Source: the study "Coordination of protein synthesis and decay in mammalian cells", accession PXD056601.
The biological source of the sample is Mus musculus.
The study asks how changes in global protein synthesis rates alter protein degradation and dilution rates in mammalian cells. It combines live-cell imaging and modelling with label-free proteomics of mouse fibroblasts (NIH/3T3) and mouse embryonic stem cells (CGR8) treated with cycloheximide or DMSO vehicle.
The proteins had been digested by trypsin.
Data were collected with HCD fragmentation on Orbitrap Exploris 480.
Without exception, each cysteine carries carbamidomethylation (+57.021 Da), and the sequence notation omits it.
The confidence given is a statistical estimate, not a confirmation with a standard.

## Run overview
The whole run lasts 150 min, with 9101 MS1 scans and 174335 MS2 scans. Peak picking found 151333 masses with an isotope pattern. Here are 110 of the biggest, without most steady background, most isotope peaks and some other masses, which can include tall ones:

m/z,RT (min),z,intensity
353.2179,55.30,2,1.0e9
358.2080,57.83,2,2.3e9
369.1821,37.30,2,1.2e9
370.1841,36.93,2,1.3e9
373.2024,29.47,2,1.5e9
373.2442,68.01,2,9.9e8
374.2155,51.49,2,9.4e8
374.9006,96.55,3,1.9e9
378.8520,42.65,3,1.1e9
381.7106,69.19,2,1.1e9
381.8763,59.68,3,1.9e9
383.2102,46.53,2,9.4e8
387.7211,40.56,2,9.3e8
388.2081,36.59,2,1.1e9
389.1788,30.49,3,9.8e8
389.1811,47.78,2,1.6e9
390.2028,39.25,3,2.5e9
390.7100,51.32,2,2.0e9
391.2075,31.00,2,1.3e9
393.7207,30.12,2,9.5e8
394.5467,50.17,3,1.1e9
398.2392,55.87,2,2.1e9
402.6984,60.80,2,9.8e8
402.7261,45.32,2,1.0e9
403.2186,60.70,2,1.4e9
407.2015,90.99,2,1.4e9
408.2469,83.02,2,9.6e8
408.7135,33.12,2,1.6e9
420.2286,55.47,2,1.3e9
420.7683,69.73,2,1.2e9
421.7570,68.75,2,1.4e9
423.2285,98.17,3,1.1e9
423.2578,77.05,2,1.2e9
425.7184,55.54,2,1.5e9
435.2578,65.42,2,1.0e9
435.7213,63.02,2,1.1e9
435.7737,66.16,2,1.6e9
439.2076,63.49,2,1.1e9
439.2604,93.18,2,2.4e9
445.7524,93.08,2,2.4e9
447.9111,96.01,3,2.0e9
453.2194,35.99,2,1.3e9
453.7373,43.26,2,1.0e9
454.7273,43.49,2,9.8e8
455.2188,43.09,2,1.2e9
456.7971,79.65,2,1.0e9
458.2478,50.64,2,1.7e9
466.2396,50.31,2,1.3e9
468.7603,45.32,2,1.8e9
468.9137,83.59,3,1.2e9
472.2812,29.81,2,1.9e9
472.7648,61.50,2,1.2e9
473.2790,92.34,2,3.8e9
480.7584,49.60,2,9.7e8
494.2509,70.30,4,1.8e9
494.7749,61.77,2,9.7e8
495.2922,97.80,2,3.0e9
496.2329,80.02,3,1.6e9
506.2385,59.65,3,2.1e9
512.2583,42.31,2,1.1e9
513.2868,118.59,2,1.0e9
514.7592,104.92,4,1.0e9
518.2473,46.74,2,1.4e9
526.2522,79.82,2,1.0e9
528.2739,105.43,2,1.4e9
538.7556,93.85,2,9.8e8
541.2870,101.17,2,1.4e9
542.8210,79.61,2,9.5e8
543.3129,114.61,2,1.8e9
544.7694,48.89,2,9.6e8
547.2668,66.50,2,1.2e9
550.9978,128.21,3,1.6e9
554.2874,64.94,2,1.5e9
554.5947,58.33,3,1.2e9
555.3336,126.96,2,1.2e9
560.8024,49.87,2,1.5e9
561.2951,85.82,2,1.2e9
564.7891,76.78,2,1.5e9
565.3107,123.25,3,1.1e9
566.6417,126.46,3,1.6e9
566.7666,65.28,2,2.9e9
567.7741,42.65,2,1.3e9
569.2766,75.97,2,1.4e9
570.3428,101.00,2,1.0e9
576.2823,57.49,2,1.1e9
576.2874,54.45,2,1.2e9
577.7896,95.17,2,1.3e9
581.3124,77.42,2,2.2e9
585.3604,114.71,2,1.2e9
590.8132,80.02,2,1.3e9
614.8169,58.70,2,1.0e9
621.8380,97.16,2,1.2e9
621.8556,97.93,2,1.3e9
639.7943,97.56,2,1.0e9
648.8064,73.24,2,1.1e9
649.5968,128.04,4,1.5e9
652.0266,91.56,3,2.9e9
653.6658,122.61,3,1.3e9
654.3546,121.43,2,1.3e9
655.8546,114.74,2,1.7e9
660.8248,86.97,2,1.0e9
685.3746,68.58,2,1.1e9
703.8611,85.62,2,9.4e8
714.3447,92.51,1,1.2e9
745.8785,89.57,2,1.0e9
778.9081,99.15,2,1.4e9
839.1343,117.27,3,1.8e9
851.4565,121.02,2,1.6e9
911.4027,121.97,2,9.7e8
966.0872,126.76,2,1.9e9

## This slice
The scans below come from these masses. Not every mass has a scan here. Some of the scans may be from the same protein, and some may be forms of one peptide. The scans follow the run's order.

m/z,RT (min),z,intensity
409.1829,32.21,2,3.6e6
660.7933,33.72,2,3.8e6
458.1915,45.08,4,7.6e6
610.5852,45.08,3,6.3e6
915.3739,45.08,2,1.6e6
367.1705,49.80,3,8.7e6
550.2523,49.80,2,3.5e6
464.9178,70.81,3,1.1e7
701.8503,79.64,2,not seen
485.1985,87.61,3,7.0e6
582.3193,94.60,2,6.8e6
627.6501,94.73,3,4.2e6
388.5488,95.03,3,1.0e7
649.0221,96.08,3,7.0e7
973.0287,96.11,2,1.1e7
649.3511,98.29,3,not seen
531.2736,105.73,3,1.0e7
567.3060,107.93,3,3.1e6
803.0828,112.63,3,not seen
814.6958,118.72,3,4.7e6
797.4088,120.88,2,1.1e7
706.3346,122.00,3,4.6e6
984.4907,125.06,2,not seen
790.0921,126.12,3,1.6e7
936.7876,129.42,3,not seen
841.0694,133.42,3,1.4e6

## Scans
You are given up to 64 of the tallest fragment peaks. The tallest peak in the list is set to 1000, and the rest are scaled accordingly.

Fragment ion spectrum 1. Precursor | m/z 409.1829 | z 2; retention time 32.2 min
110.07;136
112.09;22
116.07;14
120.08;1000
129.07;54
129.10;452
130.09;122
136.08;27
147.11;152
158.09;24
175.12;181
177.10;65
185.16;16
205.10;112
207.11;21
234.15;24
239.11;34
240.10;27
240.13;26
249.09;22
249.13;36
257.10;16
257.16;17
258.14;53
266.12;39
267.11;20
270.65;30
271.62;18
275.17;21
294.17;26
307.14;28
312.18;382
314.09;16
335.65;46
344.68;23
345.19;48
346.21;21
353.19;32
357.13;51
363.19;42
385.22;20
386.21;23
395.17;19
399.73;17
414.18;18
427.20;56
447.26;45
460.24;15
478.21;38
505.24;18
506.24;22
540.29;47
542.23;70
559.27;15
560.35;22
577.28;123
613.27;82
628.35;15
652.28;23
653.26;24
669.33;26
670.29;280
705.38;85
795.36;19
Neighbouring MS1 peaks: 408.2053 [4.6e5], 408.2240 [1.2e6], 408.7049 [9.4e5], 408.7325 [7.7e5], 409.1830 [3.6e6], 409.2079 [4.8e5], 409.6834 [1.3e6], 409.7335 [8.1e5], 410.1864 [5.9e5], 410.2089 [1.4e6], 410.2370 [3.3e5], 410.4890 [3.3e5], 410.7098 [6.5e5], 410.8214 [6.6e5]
Marked peaks: y1 +R = 175.12; y2 +H = 312.18; y3 +D = 427.20; y4 +D = 542.23; y4²⁺ = 271.62; y5 +A = 613.27; y5²⁺ = 307.14; y6 +G = 670.29; y6²⁺ = 335.65; b2 +FG = 205.10; y1-NH3 = 158.09; y2-H2O = 294.17; y6-H2O = 652.28; y6-NH3 = 653.26; a2 = 177.10; int. GA = 129.07; H immonium = 110.07; R-NH3 immonium = 112.09; F immonium = 120.08
Ranked matches:
1) FGADDHR 0.99
From: Isoleucine--tRNA ligase, cytoplasmic (Iars1, Q8BU30)

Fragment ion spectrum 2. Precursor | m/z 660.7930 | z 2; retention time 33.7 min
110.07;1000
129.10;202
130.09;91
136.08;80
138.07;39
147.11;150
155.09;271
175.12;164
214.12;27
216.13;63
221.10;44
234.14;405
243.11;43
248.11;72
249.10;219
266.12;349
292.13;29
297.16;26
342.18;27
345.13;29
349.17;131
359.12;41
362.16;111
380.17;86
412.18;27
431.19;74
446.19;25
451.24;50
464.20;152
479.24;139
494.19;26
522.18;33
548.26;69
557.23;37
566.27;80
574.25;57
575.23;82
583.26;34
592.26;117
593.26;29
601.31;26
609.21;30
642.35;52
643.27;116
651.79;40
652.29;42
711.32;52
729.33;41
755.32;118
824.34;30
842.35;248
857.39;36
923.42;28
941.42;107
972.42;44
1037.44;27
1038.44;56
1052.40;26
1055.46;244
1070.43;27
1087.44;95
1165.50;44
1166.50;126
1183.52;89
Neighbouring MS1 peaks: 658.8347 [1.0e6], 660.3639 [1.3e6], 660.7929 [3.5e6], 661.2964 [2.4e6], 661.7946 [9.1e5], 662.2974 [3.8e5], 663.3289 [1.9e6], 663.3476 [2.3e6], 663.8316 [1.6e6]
Marked peaks: y1 +K = 147.11; y2 +S = 234.14; y3 +D = 349.17; y4 +D = 464.20; y5 +Q = 592.26; y6 +Y = 755.32; y7 +S = 842.35; y8 +V = 941.42; y9 +N = 1055.46; y10 +Q = 1183.52; b2 +HQ = 266.12; b3 +N = 380.17; b4 +V = 479.24; b5 +S = 566.27; b6 +Y = 729.33; b7 +Q = 857.39; b8 +D = 972.42; b9 +D = 1087.44; y1-H2O = 129.10; y1-NH3 = 130.09; y2-H2O = 216.13; y5-NH3 = 575.23; y7-H2O = 824.34; y8-H2O = 923.42; y9-H2O = 1037.44; y9-NH3 = 1038.44; y10-H2O = 1165.50; y10-NH3 = 1166.50; y10-H2O²⁺ = 583.26; b2-H2O = 248.11; b2-NH3 = 249.10; b3-H2O = 362.16; b5-H2O = 548.26; b6-H2O = 711.32; a4 = 451.24; precursor-H2O²⁺ = 651.79; int. NV = 214.12; int. QN = 243.11; int. YQ = 292.13; int. QNV = 342.18; int. QDD = 359.12; int. SYQD = 494.19; int. YQDD = 522.18; H immonium = 110.07; Y immonium = 136.08; precursor-H2O²⁺ 13C = 652.29
Ranked matches:
1) HQNVSYQDDSK 0.99
From: L-aminoadipate-semialdehyde dehydrogenase-phosphopantetheinyl transferase (Aasdhppt, Q9CQF6)

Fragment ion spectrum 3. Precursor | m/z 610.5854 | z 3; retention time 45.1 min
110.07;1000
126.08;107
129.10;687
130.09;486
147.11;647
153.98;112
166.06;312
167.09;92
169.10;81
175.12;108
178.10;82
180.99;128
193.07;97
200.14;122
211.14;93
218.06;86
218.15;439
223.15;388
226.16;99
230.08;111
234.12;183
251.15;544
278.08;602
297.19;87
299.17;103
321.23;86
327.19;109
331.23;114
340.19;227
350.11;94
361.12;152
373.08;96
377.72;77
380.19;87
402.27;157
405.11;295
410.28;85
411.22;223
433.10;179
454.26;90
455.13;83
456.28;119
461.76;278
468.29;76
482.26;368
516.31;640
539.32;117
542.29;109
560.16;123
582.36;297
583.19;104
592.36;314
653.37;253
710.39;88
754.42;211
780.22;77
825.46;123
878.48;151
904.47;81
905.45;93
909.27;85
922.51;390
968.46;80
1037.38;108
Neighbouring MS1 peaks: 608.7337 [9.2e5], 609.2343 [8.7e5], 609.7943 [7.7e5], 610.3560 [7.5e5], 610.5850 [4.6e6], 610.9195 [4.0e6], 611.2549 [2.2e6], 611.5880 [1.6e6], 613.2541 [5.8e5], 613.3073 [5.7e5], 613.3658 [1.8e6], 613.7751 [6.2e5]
Marked peaks: y1 +K = 147.11; y2 +A = 218.15; y3 +L = 331.23; y4 +A = 402.27; y5 +N = 516.31; y6 +H = 653.37; y6²⁺ = 327.19; y7 +T = 754.42; y7²⁺ = 377.72; y8 +A = 825.46; y9 +P = 922.51; y9²⁺ = 461.76; b2 +IH = 251.15; b2²⁺ = 126.08; b3 +E(fe) = 433.10; y1-H2O = 129.10; y1-NH3 = 130.09; y2-H2O = 200.14; a2 = 223.15; a3 = 405.11; int. PA = 169.10; int. GC = 218.06; int. NAL = 299.17; H immonium = 110.07
Ranked matches:
1) IHEGCEEPATHNALAK plus an iron(III) ion in place of three protons (+52.911 Da), site not determined 0.90
From: Clathrin heavy chain 1 (Cltc, Q68FD5)

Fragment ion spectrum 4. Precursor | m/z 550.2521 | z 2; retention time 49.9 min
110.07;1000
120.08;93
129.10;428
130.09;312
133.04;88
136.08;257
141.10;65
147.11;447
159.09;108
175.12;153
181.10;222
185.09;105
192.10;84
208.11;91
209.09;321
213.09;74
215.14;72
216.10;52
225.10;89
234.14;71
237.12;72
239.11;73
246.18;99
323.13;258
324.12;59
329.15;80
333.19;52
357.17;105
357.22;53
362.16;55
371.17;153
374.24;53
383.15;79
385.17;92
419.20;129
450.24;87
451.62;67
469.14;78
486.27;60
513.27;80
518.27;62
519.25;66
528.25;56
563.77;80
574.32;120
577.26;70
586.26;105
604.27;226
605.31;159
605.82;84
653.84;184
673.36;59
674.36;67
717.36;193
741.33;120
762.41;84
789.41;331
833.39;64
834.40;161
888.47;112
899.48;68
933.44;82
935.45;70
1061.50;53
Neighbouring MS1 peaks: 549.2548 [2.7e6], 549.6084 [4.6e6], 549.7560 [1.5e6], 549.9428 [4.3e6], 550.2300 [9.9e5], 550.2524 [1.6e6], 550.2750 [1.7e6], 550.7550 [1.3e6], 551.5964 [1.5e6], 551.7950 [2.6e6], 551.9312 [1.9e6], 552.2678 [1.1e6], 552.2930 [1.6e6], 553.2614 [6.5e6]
Marked peaks: y1 +K = 147.11; y2 +W = 333.19; y4 +DA = 519.25; y6 +PT = 717.36; b3 +MNH = 383.15; y1-H2O = 129.10; y1-NH3 = 130.09; y7-NH3²⁺ = 419.20; int. PTDA = 385.17; H immonium = 110.07; W immonium = 159.09
Ranked matches:
1) MNHPTDAWK 0.95
From: Clathrin heavy chain 1 (Cltc, Q68FD5)

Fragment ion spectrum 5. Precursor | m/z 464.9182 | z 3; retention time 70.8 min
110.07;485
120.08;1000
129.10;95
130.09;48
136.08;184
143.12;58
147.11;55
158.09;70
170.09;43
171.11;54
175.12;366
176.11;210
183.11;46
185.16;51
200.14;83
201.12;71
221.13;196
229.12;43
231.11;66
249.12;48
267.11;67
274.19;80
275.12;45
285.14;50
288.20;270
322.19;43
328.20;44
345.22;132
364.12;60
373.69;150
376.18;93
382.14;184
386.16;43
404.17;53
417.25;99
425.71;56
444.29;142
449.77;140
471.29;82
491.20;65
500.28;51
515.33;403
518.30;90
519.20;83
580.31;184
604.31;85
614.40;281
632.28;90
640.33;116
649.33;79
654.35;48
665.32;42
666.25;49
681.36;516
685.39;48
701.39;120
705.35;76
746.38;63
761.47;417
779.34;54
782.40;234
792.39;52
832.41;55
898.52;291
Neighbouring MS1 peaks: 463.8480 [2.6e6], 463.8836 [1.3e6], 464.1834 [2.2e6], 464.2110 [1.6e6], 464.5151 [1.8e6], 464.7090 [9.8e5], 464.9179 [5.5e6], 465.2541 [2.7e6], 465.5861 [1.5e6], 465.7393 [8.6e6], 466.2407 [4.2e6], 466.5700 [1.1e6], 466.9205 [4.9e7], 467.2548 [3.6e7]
Marked peaks: y1 +R = 175.12; y2 +V = 274.19; y3 +A = 345.22; y4 +V = 444.29; y5 +A = 515.33; y6 +V = 614.40; y7 +F = 761.47; y8 +H = 898.52; y8²⁺ = 449.77; y9²⁺ +H = 518.30; y11²⁺ +DE = 640.33; b2 +ID = 229.12; b5 +EHH = 632.28; b6 +F = 779.34; y1-NH3 = 158.09; y3-NH3 = 328.20; a2 = 201.12; int. VA-CO = 143.12; int. VA = 171.11; int. EH = 267.11; int. HH = 275.12; int. HF = 285.14; int. DEH-H2O = 364.12; int. DEH = 382.14; int. EHH-H2O = 386.16; int. EHH = 404.17; int. FVAV = 417.25; int. DEHH = 519.20; H immonium = 110.07; F immonium = 120.08
Ranked matches:
1) IDEHHFVAVAVR 0.99
From: L-aminoadipate-semialdehyde dehydrogenase-phosphopantetheinyl transferase (Aasdhppt, Q9CQF6)

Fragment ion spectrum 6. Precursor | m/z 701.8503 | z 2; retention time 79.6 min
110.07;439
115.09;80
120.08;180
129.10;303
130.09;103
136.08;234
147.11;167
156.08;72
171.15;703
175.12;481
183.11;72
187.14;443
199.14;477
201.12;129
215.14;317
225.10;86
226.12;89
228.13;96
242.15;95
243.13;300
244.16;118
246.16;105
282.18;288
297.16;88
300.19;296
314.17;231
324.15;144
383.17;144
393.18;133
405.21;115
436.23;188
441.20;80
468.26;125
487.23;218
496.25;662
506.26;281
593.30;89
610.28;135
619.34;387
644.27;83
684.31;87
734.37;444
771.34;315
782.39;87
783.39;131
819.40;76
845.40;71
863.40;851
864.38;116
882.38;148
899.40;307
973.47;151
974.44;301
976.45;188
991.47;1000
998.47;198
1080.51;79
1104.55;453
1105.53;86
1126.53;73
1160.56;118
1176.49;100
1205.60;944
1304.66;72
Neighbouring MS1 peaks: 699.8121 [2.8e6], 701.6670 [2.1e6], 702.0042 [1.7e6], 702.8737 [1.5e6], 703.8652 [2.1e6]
Marked peaks: y1 +K = 147.11; y2 +P = 244.16; y8 = 976.45; y10 +AL = 1160.56; b2 +LE = 243.13; b3 +A = 314.17; y1-H2O = 129.10; y1-NH3 = 130.09; a2 = 215.14
Ranked matches:
1) LEALLDECTNPK 0.90
From: Divergent protein kinase domain 2A (Dipk2a, Q3USZ8)

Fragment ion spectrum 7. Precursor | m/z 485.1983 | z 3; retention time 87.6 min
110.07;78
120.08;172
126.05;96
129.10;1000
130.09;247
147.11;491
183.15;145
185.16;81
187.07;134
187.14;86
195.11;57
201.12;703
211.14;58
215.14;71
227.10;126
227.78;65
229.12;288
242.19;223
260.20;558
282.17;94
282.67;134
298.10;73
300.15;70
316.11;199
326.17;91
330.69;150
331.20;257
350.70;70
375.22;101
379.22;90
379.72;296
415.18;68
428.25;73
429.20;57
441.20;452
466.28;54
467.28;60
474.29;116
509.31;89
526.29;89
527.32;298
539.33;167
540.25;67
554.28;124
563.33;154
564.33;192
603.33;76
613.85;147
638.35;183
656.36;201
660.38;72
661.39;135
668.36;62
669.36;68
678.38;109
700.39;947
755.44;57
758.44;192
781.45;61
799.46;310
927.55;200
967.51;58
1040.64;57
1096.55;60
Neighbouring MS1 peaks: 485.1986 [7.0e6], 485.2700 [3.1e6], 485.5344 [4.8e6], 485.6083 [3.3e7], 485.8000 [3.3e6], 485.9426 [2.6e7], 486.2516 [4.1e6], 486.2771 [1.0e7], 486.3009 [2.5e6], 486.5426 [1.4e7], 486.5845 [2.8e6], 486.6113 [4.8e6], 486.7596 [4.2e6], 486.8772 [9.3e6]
Marked peaks: none
Ranked matches: none found
Part of the spectrum fits: VEGEIKVPEVDIK, charge 3, m/z 485.61; its peaks: y1 = 147.11; b2 = 229.12; y2 = 260.20; y3 = 375.22; b4 = 415.18; y4 = 474.29; y5 = 603.33; b6 = 656.36; y6 = 700.39; y7 = 799.46; y8 = 927.55; y9 = 1040.64

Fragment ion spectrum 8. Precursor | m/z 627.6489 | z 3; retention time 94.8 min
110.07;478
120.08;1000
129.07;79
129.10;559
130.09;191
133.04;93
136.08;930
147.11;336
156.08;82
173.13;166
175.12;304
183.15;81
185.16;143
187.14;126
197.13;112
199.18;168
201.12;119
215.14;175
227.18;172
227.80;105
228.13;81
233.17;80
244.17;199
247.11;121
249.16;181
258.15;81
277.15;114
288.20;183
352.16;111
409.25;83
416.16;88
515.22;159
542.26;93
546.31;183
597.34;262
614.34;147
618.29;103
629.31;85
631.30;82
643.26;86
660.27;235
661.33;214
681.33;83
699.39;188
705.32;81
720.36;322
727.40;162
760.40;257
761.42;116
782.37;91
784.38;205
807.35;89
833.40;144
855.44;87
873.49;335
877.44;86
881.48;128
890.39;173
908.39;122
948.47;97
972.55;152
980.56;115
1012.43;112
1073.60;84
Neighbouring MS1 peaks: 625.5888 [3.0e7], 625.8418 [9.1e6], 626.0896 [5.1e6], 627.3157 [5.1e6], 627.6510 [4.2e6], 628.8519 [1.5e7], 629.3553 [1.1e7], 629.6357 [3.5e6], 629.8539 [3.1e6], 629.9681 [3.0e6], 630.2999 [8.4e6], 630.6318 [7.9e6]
Marked peaks: y1 +K = 147.11; y3 +YV = 409.25; y4 +H = 546.31; y5 +D = 661.33; y6 +V = 760.40; y7 +L = 873.49; y8 +V = 972.55; y9 +T = 1073.60; b6 = 660.27; b7 +F = 807.35; b8 +T = 908.39; y1-H2O = 129.10; y1-NH3 = 130.09; b6-NH3 = 643.26; b8-H2O = 890.39; a1 = 133.04; int. GA = 129.07; int. TV-CO = 173.13; int. TV = 201.12; int. KE = 258.15; int. VDH = 352.16; int. DHY = 416.16; int. VDHY = 515.22; H immonium = 110.07; F immonium = 120.08; Y immonium = 136.08
Ranked matches:
1) CKENGAFTVLVDHYVK as its M+1 isotope 0.99
From: Isoleucine--tRNA ligase, cytoplasmic (Iars1, Q8BU30)

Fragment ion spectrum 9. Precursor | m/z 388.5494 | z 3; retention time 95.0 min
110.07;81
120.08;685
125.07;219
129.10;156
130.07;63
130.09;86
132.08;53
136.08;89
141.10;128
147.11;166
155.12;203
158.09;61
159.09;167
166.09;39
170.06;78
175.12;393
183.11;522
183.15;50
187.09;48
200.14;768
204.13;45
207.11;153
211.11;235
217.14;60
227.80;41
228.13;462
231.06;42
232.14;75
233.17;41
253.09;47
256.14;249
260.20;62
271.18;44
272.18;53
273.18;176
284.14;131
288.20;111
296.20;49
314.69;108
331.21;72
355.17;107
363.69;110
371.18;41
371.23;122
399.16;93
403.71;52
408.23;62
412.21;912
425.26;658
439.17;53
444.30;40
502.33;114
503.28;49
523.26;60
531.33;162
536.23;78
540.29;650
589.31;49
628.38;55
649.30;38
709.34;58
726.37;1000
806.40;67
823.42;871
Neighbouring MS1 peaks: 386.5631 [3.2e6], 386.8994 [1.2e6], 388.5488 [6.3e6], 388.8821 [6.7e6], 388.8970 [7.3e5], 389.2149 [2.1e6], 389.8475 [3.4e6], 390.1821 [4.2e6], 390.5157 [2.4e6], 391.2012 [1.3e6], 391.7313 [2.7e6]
Marked peaks: y1 +R = 175.12; y2 +I = 288.20; y3 +H = 425.26; y4 +D = 540.29; y5 +W = 726.37; y5²⁺ = 363.69; y6 +P = 823.42; y6²⁺ = 412.21; b2 +LN = 228.13; y1-NH3 = 158.09; y2-NH3 = 271.18; y3-NH3 = 408.23; y4-NH3 = 523.26; y5-NH3 = 709.34; y5-NH3²⁺ = 355.17; b2-NH3 = 211.11; a2 = 200.14; int. DH = 253.09; int. PW-CO = 256.14; int. PW = 284.14; int. PWD = 399.16; int. WDH = 439.17; int. PWDH = 536.23; H immonium = 110.07; W immonium = 159.09
Ranked matches:
1) LNIPWDHIR 0.99
From: L-aminoadipate-semialdehyde dehydrogenase-phosphopantetheinyl transferase (Aasdhppt, Q9CQF6)

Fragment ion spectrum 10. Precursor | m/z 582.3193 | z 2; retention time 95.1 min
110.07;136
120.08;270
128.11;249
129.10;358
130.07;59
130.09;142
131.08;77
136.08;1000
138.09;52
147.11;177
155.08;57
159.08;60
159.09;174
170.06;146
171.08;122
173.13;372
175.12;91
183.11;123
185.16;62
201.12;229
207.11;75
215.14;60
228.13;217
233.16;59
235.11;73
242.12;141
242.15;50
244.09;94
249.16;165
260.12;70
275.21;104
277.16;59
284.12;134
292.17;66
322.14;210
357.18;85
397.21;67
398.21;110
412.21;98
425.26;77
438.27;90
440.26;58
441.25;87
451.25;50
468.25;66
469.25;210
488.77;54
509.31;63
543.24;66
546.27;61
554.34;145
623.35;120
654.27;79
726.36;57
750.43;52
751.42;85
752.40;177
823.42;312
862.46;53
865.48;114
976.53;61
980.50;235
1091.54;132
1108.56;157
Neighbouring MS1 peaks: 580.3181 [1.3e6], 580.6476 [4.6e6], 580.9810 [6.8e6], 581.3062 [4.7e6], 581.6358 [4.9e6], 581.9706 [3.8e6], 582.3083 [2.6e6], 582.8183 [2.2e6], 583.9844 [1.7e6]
Same neutral mass as scan 9, in a different charge state and at about the same time. Shared peaks include scan 9's b2, y1, y3, y5, y6 and y6²⁺.
Marked peaks: y1 +R = 175.12; y3 +HI = 425.26; y5 +WD = 726.36; y6 +P = 823.42; y6²⁺ = 412.21; b2 +LN = 228.13; b4 +IP = 438.27; H immonium = 110.07; W immonium = 159.09
Ranked matches:
1) LNIPWDHIR 0.90
From: L-aminoadipate-semialdehyde dehydrogenase-phosphopantetheinyl transferase (Aasdhppt, Q9CQF6)
Probably co-isolated: VTSAYLQDIENAYKK, charge 3, m/z 581.64; its peaks: y1 = 147.11; b2 = 201.12; y2 = 275.21; y4 = 509.31; y5 = 623.35; y6 = 752.40; y7 = 865.48; y8 = 980.50; y9 = 1108.56

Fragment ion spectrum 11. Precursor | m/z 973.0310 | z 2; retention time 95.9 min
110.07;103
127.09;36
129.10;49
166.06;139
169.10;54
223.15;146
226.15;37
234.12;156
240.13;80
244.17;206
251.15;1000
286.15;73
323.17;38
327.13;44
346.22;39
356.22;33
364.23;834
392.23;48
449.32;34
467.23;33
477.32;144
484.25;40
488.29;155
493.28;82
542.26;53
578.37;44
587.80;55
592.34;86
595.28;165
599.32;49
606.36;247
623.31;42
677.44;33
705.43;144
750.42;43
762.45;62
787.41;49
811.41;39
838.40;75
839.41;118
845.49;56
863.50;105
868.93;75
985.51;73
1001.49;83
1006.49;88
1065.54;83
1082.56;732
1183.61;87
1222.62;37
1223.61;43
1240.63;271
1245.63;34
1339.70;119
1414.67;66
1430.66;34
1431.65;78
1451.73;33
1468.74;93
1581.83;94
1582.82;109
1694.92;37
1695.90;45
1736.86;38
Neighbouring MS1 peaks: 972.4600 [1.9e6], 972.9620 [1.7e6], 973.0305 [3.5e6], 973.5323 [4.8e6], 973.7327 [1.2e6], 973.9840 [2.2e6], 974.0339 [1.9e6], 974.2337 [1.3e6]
Marked peaks: y2 +PK = 244.17; y4 +PF = 488.29; y7 +GNQ = 787.41; y9 +PT = 985.51; y10 +P = 1082.56; y11 +T = 1183.61; y12 +G = 1240.63; y13 +V = 1339.70; y14 +E = 1468.74; y15 +I = 1581.83; y16 +I = 1694.92; b2 +LH = 251.15; b3 +I = 364.23; b4 +I = 477.32; b5 +E = 606.36; b6 +V = 705.43; b7 +G = 762.45; b8 +T = 863.50; y1-H2O = 129.10; y2-H2O = 226.15; y5-NH3 = 599.32; y9-H2O²⁺ = 484.25; y10-NH3 = 1065.54; y12-H2O = 1222.62; y12-NH3 = 1223.61; b3-H2O = 346.22; b8-H2O = 845.49; a2 = 223.15; a4 = 449.32; a5 = 578.37; a6 = 677.44; int. IIE = 356.22; int. PPTGN = 467.23; int. HIIE = 493.28; int. PPTGNQ = 595.28; H immonium = 110.07; y15 13C = 1582.82
Ranked matches:
1) LHIIEVGTPPTGNQPFPK 0.99
From: Clathrin heavy chain 1 (Cltc, Q68FD5)

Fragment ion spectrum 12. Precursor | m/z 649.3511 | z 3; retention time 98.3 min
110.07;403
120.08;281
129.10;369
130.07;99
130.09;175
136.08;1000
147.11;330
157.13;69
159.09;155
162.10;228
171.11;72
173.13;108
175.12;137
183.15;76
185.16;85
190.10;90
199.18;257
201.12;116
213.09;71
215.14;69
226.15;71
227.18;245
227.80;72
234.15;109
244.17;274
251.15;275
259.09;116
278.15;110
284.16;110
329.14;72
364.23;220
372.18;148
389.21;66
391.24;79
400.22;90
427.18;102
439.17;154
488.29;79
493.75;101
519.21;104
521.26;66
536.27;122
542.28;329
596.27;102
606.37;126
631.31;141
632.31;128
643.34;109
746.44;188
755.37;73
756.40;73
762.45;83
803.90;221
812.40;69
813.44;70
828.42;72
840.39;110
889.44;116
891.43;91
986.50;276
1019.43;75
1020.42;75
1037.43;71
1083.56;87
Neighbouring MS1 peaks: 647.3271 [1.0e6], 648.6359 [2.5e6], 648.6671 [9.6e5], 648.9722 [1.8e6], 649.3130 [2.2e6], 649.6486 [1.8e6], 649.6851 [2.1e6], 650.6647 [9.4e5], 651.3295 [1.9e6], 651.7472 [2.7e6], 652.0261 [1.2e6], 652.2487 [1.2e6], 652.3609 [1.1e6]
Against scan 11, this peptide measures about 0.98 Da heavier. The peaks in common include that scan's b2, b3, b5, b7, y2 and y4. Shifted by that mass: scan 11's y9 to 986.50, y10 to 1083.56.
Marked peaks: y1 +K = 147.11; y2 +P = 244.17; y3 +F = 391.24; y4 +P = 488.29; y8 = 889.44; y9 +P = 986.50; y9²⁺ = 493.75; y10 +P = 1083.56; y10²⁺ = 542.28; b2 +LH = 251.15; b3 +I = 364.23; b5 +IE = 606.37; b7 +VG = 762.45; y1-H2O = 129.10; y1-NH3 = 130.09; y2-H2O = 226.15; precursor-H2O³⁺ = 643.34; int. PPTGN(deam)Q = 596.27; H immonium = 110.07; F immonium = 120.08
Ranked matches:
1) LHIIEVGTPPTGN(deam)QPFPK 0.55
2) LHIIEVGTPPTGNQ(deam)PFPK 0.40
The peaks do not settle the modification site.
From: Clathrin heavy chain 1 (Cltc, Q68FD5)

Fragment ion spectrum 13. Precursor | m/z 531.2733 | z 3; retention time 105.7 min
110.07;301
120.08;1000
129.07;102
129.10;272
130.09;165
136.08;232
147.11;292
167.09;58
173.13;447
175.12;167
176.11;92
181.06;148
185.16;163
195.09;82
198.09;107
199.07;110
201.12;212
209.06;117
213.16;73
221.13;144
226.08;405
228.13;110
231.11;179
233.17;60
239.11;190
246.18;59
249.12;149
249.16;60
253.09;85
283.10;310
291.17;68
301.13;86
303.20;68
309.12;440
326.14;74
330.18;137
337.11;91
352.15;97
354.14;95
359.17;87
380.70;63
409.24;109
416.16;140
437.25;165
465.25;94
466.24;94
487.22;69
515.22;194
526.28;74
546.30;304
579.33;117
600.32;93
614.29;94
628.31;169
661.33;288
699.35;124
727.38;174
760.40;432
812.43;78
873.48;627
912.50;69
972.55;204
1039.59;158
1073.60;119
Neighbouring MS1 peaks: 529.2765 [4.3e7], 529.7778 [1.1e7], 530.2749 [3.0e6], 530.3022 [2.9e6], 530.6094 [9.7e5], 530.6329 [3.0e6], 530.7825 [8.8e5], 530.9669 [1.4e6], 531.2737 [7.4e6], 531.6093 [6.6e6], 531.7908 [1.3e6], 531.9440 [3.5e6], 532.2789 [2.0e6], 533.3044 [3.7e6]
Marked peaks: y1 +K = 147.11; y2 +V = 246.18; y3 +Y = 409.24; y4 +H = 546.30; y5 +D = 661.33; y6 +V = 760.40; y6²⁺ = 380.70; y7 +L = 873.48; y7²⁺ = 437.25; y8 +V = 972.55; y9 +T = 1073.60; y1-H2O = 129.10; y1-NH3 = 130.09; b2-H2O = 226.08; b3-H2O = 283.10; b4-H2O = 354.14; int. GA = 129.07; int. TV-CO = 173.13; int. VL-CO = 185.16; int. TV = 201.12; int. VL = 213.16; int. FT-CO = 221.13; int. FT-H2O = 231.11; int. FT = 249.12; int. DH = 253.09; int. HY = 301.13; int. DHY = 416.16; int. LVDH = 465.25; int. VDHY = 515.22; H immonium = 110.07; F immonium = 120.08; Y immonium = 136.08
Ranked matches:
1) ENGAFTVLVDHYVK 0.99
From: Isoleucine--tRNA ligase, cytoplasmic (Iars1, Q8BU30)

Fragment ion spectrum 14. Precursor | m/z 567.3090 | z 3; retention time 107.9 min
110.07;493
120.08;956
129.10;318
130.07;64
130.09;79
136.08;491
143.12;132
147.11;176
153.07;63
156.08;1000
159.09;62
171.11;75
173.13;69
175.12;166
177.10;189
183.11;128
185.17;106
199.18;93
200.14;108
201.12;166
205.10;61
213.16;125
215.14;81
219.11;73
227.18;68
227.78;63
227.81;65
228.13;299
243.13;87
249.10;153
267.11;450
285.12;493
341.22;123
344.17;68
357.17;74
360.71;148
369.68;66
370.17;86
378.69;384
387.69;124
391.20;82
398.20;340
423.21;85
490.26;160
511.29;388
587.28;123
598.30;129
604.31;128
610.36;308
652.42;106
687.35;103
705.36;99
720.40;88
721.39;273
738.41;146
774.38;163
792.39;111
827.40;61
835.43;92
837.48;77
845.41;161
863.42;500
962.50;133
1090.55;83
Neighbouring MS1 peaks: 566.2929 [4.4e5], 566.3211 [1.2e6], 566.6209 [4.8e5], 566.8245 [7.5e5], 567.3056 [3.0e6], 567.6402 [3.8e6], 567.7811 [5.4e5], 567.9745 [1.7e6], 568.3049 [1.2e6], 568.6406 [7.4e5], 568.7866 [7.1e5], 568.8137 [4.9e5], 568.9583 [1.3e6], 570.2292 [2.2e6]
Marked peaks: y1 +H = 156.08; y2 +E = 285.12; y3 +I = 398.20; y4 +L = 511.29; y5 +V = 610.36; y6 +Q = 738.41; y7 +V = 837.48; b3 +KFD = 391.20; b4 +V = 490.26; b5 +N = 604.31; b6 +T = 705.36; b7 +S = 792.39; b8 +A = 863.42; b9 +V = 962.50; b10 +Q = 1090.55; y2-H2O = 267.11; y6-H2O = 720.40; y6-NH3 = 721.39; y6-H2O²⁺ = 360.71; b5-NH3 = 587.28; b6-H2O = 687.35; b6-H2O²⁺ = 344.17; b7-H2O = 774.38; b7-H2O²⁺ = 387.69; b8-H2O = 845.41; b8-H2O²⁺ = 423.21; a8 = 835.43; int. AV-CO = 143.12; int. AV = 171.11; int. VL-CO = 185.17; int. LI-CO = 199.18; int. VQ-CO = 200.14; int. VL = 213.16; int. IE-CO = 215.14; int. LI = 227.18; int. VQ = 228.13; int. IE = 243.13; H immonium = 110.07; F immonium = 120.08
Ranked matches:
1) KFDVNTSAVQVLIEH 0.90
From: Clathrin heavy chain 1 (Cltc, Q68FD5)

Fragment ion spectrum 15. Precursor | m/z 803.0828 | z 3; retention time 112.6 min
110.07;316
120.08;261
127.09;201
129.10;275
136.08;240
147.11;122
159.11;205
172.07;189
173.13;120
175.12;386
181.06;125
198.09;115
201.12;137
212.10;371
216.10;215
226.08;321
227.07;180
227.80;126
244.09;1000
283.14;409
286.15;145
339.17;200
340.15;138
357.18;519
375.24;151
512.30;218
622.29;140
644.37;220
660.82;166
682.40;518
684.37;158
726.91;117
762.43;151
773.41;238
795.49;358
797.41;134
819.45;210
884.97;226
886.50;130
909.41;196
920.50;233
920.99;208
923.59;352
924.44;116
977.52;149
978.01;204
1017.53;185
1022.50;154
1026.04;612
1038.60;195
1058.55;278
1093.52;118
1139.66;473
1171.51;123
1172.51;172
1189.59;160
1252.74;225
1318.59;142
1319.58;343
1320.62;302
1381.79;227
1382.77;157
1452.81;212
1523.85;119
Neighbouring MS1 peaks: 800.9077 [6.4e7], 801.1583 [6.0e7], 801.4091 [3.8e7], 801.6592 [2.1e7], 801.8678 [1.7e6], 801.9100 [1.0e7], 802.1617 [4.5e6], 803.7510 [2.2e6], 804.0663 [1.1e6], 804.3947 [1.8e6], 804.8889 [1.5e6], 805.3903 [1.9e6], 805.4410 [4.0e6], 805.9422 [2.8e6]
Marked peaks: y1 +R = 175.12; y3 +SL = 375.24; y4 +H = 512.30; y6 +GL = 682.40; y7 +L = 795.49; y8 +K = 923.59; y9 +D = 1038.60; y10 +T = 1139.66; y11 +I = 1252.74; y12 +E = 1381.79; y13 +A = 1452.81; y13²⁺ = 726.91; y14 +A = 1523.85; y14²⁺ = 762.43; y15²⁺ +N = 819.45; y16²⁺ +M = 884.97; y17²⁺ +A = 920.50; y18²⁺ +N = 977.52; y19²⁺ +P = 1026.04; y19³⁺ = 684.37; b2 +QD = 244.09; b3 +L = 357.18; y19-NH3²⁺ = 1017.53; b2-H2O = 226.08; b2-NH3 = 227.07; b3-H2O = 339.17; b3-NH3 = 340.15; b6-NH3 = 622.29; a2 = 216.10; precursor-NH3³⁺ = 797.41; int. SL-CO = 173.13; int. SL = 201.12; int. PN = 212.10; int. PNA = 283.14; H immonium = 110.07; y18²⁺ 13C = 978.01
Ranked matches:
1) QDLPNAMNAAEITDKLGLHSLR 0.99
From: ADP-ribosylation factor 1 (Arf1, P84078) (or a close relative)
Probably co-isolated: DGETIHQQLAQMGDLEAIDVAR, charge 3, m/z 804.06; its peaks: y6 = 644.37; y7 = 773.41; y8 = 886.50; b8 = 909.41; b9 = 1022.50; y10 = 1058.55; y11 = 1189.59

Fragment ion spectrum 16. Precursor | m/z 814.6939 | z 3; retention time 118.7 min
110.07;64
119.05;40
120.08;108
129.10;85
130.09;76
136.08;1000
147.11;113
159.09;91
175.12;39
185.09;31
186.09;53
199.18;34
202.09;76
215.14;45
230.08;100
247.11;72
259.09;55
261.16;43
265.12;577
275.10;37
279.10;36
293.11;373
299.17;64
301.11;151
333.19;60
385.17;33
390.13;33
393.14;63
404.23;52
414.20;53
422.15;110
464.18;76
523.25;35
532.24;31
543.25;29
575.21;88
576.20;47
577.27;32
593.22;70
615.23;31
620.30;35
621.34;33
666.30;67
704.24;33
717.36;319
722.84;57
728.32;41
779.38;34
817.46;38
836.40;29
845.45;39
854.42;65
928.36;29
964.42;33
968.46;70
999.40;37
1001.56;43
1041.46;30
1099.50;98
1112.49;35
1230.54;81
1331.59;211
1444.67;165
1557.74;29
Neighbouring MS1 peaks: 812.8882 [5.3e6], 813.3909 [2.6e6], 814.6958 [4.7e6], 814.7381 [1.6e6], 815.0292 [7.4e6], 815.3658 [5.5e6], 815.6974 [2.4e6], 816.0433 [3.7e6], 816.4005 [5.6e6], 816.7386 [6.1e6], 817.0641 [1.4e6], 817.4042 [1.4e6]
Compared with scan 4, this peptide measures about 1342.57 Da heavier. Shared peaks include scan 4's y1, y2 and y6.
Marked peaks: y1 +K = 147.11; y2 +W = 333.19; y3 +A = 404.23; y5 +TD = 620.30; y6 +P = 717.36; y7 +H = 854.42; y8 +N = 968.46; y9 +M = 1099.50; y10 +M = 1230.54; y11 +T = 1331.59; y11²⁺ = 666.30; y12 +I = 1444.67; y12²⁺ = 722.84; y13 +I = 1557.74; y13²⁺ = 779.38; b2 +YE = 293.11; b3 +E = 422.15; y1-H2O = 129.10; y1-NH3 = 130.09; y7-H2O = 836.40; b2-H2O = 275.10; a2 = 265.12; int. NA = 186.09; int. IT = 215.14; int. DN = 230.08; int. EE = 259.09; int. YD = 279.10; int. NAI = 299.17; int. DNA = 301.11; int. PTDA = 385.17; int. YDN = 393.14; int. DNAI = 414.20; int. YDNA = 464.18; H immonium = 110.07; Y immonium = 136.08; W immonium = 159.09
Ranked matches:
1) YEEYDNAIITMMNHPTDAWK 0.99
From: Clathrin heavy chain 1 (Cltc, Q68FD5)

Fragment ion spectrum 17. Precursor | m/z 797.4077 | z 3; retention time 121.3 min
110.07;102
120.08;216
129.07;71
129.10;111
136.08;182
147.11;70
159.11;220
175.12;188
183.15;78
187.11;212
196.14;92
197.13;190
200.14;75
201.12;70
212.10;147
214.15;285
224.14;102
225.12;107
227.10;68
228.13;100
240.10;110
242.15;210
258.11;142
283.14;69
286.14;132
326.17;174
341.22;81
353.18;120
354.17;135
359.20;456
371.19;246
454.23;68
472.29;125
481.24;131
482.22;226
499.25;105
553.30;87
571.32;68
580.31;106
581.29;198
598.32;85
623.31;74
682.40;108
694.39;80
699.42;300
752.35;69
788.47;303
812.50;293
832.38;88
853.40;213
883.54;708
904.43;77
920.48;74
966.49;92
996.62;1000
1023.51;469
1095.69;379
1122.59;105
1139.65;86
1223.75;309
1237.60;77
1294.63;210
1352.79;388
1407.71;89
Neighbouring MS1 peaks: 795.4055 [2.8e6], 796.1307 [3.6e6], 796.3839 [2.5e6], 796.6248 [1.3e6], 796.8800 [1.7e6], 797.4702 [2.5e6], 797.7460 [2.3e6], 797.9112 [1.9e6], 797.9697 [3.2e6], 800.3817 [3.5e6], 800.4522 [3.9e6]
Relative to scan 15, this peptide measures about 17.03 Da lighter. Shared peaks include that scan's y1, y6, y10 and y17²⁺.
Marked peaks: y1 +R = 175.12; y6 = 682.40; y10 = 1139.65; y17²⁺ = 920.48; H immonium = 110.07
Ranked matches:
1) (pyro)-QDLPNAMNAAEITDKLGLHSLR 0.60
2) another sequence or form 0.40
From: ADP-ribosylation factor 1 (Arf1, P84078) (or a close relative), if the peptide is right

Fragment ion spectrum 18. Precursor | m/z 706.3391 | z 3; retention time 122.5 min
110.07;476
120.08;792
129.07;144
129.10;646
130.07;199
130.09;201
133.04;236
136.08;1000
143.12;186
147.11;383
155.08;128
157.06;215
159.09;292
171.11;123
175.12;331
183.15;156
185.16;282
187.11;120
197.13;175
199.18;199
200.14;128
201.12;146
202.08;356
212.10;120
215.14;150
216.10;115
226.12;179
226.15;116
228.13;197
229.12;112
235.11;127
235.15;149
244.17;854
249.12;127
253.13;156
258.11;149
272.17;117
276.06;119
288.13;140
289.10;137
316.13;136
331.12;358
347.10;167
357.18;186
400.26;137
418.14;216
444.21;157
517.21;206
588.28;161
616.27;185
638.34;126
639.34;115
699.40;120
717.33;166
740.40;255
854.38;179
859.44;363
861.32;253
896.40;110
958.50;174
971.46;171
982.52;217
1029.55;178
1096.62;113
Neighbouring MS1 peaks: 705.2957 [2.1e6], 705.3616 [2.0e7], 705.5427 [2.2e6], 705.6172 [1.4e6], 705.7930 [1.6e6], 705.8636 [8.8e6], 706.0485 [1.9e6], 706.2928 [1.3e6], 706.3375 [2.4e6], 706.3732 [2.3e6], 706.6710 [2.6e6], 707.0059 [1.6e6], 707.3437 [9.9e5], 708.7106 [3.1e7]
Marked peaks: y1 +K = 147.11; y2 +P = 244.17; y4 +GV = 400.26; y7 +DAL = 699.40; y8 +C = 859.44; y9 +V = 958.50; y10 +A = 1029.55; b2 +NS = 202.08; b3 +E = 331.12; b4 +I = 444.21; y1-H2O = 129.10; y1-NH3 = 130.09; y2-H2O = 226.15; int. CDA = 347.10; int. QEV = 357.18; int. CQE = 418.14; int. CQEV = 517.21; C(cam) immonium = 133.04
Ranked matches:
1) NSEICQEVQAVCDALGVPK 0.99
From: Protein FAM98B (Fam98b, Q80VD1)

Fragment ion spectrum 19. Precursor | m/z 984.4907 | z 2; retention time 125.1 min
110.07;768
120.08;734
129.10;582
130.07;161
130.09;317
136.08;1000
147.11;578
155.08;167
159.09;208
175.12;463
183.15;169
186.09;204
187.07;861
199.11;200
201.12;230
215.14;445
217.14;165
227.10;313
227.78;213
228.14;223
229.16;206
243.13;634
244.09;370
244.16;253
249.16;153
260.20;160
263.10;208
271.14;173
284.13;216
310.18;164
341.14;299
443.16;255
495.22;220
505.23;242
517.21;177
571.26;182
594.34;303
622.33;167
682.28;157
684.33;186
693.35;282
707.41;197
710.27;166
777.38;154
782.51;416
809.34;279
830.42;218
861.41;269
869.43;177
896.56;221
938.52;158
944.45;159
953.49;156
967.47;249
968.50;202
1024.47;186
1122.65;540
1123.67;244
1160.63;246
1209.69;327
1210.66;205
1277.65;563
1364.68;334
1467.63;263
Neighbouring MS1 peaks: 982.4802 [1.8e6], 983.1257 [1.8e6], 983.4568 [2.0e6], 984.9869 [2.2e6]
Marked peaks: y1 +K = 147.11; y2 +Y = 310.18; y6 = 707.41; y11 = 1277.65; y12 +S = 1364.68; b2 +LE = 243.13; b4 +FD = 505.23; y1-H2O = 129.10; y1-NH3 = 130.09; a2 = 215.14; F immonium = 120.08; Y immonium = 136.08
Ranked matches:
1) LEFDVSPLNMDIGQVYK 0.99
From: L-aminoadipate-semialdehyde dehydrogenase-phosphopantetheinyl transferase (Aasdhppt, Q9CQF6)

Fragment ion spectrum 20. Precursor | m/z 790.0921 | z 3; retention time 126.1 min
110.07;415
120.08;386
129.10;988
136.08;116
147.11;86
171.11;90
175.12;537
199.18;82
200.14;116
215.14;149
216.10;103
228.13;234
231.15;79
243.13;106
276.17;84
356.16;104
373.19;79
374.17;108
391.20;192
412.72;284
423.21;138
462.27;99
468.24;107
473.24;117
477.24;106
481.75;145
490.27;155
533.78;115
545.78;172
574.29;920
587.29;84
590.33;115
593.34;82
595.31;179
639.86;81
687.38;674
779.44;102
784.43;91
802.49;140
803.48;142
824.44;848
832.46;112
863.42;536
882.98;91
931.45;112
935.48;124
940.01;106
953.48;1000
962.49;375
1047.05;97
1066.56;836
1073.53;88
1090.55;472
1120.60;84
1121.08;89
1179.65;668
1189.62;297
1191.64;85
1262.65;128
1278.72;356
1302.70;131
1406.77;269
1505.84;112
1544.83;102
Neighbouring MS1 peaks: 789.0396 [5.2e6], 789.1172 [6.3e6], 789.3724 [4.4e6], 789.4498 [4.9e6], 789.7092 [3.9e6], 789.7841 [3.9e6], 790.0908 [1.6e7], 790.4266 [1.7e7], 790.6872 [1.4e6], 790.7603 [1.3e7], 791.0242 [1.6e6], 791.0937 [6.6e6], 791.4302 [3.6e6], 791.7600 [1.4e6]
Compared with scan 14, this peptide measures about 668.35 Da heavier. Shared peaks include that scan's b3, b4, b8, b9 and b10. Moved by the same mass: that scan's y1 to 824.44 (y7 here), y2 to 953.48 (y8 here), y3 to 1066.56 (y9 here), y4 to 1179.65 (y10 here), y5 to 1278.72 (y11 here).
Marked peaks: y1 +R = 175.12; y5 = 574.29; y6 +I = 687.38; y7 +H = 824.44; y7²⁺ = 412.72; y8 +E = 953.48; y8²⁺ = 477.24; y9 +I = 1066.56; y9²⁺ = 533.78; y10 +L = 1179.65; y10²⁺ = 590.33; y11 +V = 1278.72; y11²⁺ = 639.86; y12 +Q = 1406.77; y13 +V = 1505.84; y15²⁺ +SA = 832.46; y16²⁺ +T = 882.98; y17²⁺ +N = 940.01; y19²⁺ +DV = 1047.05; b2 +KF = 276.17; b3 +D = 391.20; b4 +V = 490.27; b8 = 863.42; b9 +V = 962.49; b9²⁺ = 481.75; b10 +Q = 1090.55; b10²⁺ = 545.78; b11 +V = 1189.62; b11²⁺ = 595.31; b12 +L = 1302.70; b14 +IE = 1544.83; y8-H2O = 935.48; y8-H2O²⁺ = 468.24; b3-H2O = 373.19; b3-NH3 = 374.17; b4-NH3 = 473.24; b8-H2O²⁺ = 423.21; b10-NH3 = 1073.53; a4 = 462.27; int. AV = 171.11; int. VQ-CO = 200.14; int. IE-CO = 215.14; int. NT = 216.10; int. VQ = 228.13; int. IE = 243.13; H immonium = 110.07; F immonium = 120.08
Ranked matches:
1) KFDVNTSAVQVLIEHIGNLDR 0.99
From: Clathrin heavy chain 1 (Cltc, Q68FD5)

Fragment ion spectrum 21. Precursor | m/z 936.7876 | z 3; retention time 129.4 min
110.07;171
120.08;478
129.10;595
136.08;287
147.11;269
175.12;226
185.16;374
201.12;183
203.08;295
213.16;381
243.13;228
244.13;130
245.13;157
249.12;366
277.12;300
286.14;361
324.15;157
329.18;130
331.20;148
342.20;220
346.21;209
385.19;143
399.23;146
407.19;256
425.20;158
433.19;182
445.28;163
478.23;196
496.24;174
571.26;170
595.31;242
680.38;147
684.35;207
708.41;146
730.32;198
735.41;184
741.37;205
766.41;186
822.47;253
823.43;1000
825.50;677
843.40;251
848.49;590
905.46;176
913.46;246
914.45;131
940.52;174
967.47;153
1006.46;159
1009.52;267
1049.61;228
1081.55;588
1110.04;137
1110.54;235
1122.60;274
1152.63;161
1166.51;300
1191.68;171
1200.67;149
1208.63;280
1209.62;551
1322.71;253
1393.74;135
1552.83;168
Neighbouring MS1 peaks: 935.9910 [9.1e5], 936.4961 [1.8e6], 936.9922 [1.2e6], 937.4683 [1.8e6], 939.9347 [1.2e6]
Marked peaks: y1 +K = 147.11; y9 = 1009.52; y10 +L = 1122.60; y13 +GDV = 1393.74; b5 = 571.26; b5²⁺ = 286.14; b6 +L = 684.35; b7 +G = 741.37; b9 +PE = 967.47; y1-H2O = 129.10; y21-H2O²⁺ = 1110.54; b4-NH3 = 425.20; Y immonium = 136.08
Ranked matches:
1) MRGPELGPETSMEGDVLDTLEALGYK 0.90
From: Protein FAM98B (Fam98b, Q80VD1)
Probably co-isolated: EFMPPGLQELIPFVKPAPIDQEPSK, charge 3, m/z 936.50; its peaks: b2 = 277.12; y3 = 331.20; y8 = 913.46; y10 = 1081.55; y14 = 1552.83

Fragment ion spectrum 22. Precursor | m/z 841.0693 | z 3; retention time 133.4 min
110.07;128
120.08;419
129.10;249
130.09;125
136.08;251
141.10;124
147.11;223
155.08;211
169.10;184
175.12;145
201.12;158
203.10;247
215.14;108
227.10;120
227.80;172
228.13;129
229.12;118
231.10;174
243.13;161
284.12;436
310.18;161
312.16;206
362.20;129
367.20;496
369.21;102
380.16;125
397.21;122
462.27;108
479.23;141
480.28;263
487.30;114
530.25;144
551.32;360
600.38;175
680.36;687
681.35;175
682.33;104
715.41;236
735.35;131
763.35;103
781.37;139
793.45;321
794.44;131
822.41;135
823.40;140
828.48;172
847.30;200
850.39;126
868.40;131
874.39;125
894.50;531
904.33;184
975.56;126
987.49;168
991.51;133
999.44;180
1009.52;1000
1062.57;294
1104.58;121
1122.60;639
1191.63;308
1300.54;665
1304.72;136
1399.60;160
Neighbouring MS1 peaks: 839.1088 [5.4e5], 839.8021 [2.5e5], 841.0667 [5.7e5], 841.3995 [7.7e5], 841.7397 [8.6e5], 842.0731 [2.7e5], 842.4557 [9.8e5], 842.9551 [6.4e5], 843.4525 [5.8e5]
Relative to scan 21, this peptide measures about 287.15 Da lighter. Shared peaks include scan 21's y1, y9 and y10.
Marked peaks: y1 +K = 147.11; y2 +Y = 310.18; y3 +G = 367.20; y4 +L = 480.28; y5 +A = 551.32; y6 +E = 680.36; y7 +L = 793.45; y8 +T = 894.50; y9 +D = 1009.52; y10 +L = 1122.60; b2 +GP = 155.08; b3 +E = 284.12; b4 +L = 397.21; b8 = 781.37; b9 +S = 868.40; b10 +M = 999.44; b13 +EGD = 1300.54; b14 +V = 1399.60; y1-H2O = 129.10; y1-NH3 = 130.09; y4-H2O = 462.27; y9-H2O = 991.51; y10-H2O = 1104.58; b8-H2O = 763.35; b9-H2O = 850.39; a4 = 369.21; int. LD-CO = 201.12; int. TL = 215.14; int. PE = 227.10; int. LD = 229.12; int. EL = 243.13; Y immonium = 136.08
Ranked matches:
1) GPELGPETSMEGDVLDTLEALGYK 0.99
From: Protein FAM98B (Fam98b, Q80VD1)
Probably co-isolated: TEPATGFIDGDLIESFLDISRPK, charge 3, m/z 841.10; its peaks: b2 = 231.10; y4 = 487.30; y6 = 715.41; y8 = 975.56; y10 = 1191.63; y11 = 1304.72

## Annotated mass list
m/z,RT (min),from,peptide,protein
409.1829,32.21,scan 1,FGADDHR,Iars1
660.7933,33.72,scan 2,HQNVSYQDDSK,Aasdhppt
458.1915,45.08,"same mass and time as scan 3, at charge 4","IHEGCEEPATHNALAK and an iron(III) ion in place of three protons (+52.911 Da), position not fixed by the fragments",Cltc
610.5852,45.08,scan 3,"IHEGCEEPATHNALAK and an iron(III) ion in place of three protons (+52.911 Da), position not fixed by the fragments",Cltc
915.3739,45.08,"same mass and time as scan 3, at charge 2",IHEGCEEPATHNALAK with an iron(III) ion in place of three protons (+52.911 Da); the site is not settled,Cltc
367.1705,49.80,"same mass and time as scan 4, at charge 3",MNHPTDAWK,Cltc
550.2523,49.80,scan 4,MNHPTDAWK,Cltc
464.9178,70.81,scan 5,IDEHHFVAVAVR,Aasdhppt
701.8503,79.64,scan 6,LEALLDECTNPK,Dipk2a
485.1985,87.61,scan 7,no label,-
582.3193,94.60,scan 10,LNIPWDHIR,Aasdhppt
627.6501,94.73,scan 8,CKENGAFTVLVDHYVK as its M+1 isotope,Iars1
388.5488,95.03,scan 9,LNIPWDHIR,Aasdhppt
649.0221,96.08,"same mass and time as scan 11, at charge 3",LHIIEVGTPPTGNQPFPK,Cltc
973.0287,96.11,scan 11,LHIIEVGTPPTGNQPFPK,Cltc
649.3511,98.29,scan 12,LHIIEVGTPPTGN(deam)QPFPK (site uncertain),Cltc
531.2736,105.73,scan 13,ENGAFTVLVDHYVK,Iars1
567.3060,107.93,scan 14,KFDVNTSAVQVLIEH,Cltc
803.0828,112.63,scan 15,QDLPNAMNAAEITDKLGLHSLR,Arf1 (or a close relative)
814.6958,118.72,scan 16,YEEYDNAIITMMNHPTDAWK,Cltc
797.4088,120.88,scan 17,(pyro)-QDLPNAMNAAEITDKLGLHSLR (uncertain),"Arf1 (or a close relative), if the peptide is right"
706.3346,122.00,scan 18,NSEICQEVQAVCDALGVPK,Fam98b
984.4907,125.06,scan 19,LEFDVSPLNMDIGQVYK,Aasdhppt
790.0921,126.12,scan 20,KFDVNTSAVQVLIEHIGNLDR,Cltc
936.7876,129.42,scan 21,MRGPELGPETSMEGDVLDTLEALGYK,Fam98b
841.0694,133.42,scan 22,GPELGPETSMEGDVLDTLEALGYK,Fam98b

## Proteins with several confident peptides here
- Scans 1, 8 and 13: 3 peptides of Isoleucine--tRNA ligase, cytoplasmic (Iars1, Q8BU30). These scans cover residues 299-314 and 328-334 of its 1262 residues.
- Scans 2, 5, 9, 10 and 19: 4 peptides of L-aminoadipate-semialdehyde dehydrogenase-phosphopantetheinyl transferase (Aasdhppt, Q9CQF6). These scans cover residues 75-83, 198-214, 235-246 and 253-263 of its 309 residues.
- Scans 3, 4, 11, 12, 14, 16 and 20: 6 peptides of Clathrin heavy chain 1 (Cltc, Q68FD5). These scans cover residues 228-245, 866-881, 1074-1094 and 1368-1387 of its 1675 residues.
- Scans 18, 21 and 22: 3 peptides of Protein FAM98B (Fam98b, Q80VD1). These scans cover residues 1-26 and 143-161 of its 429 residues.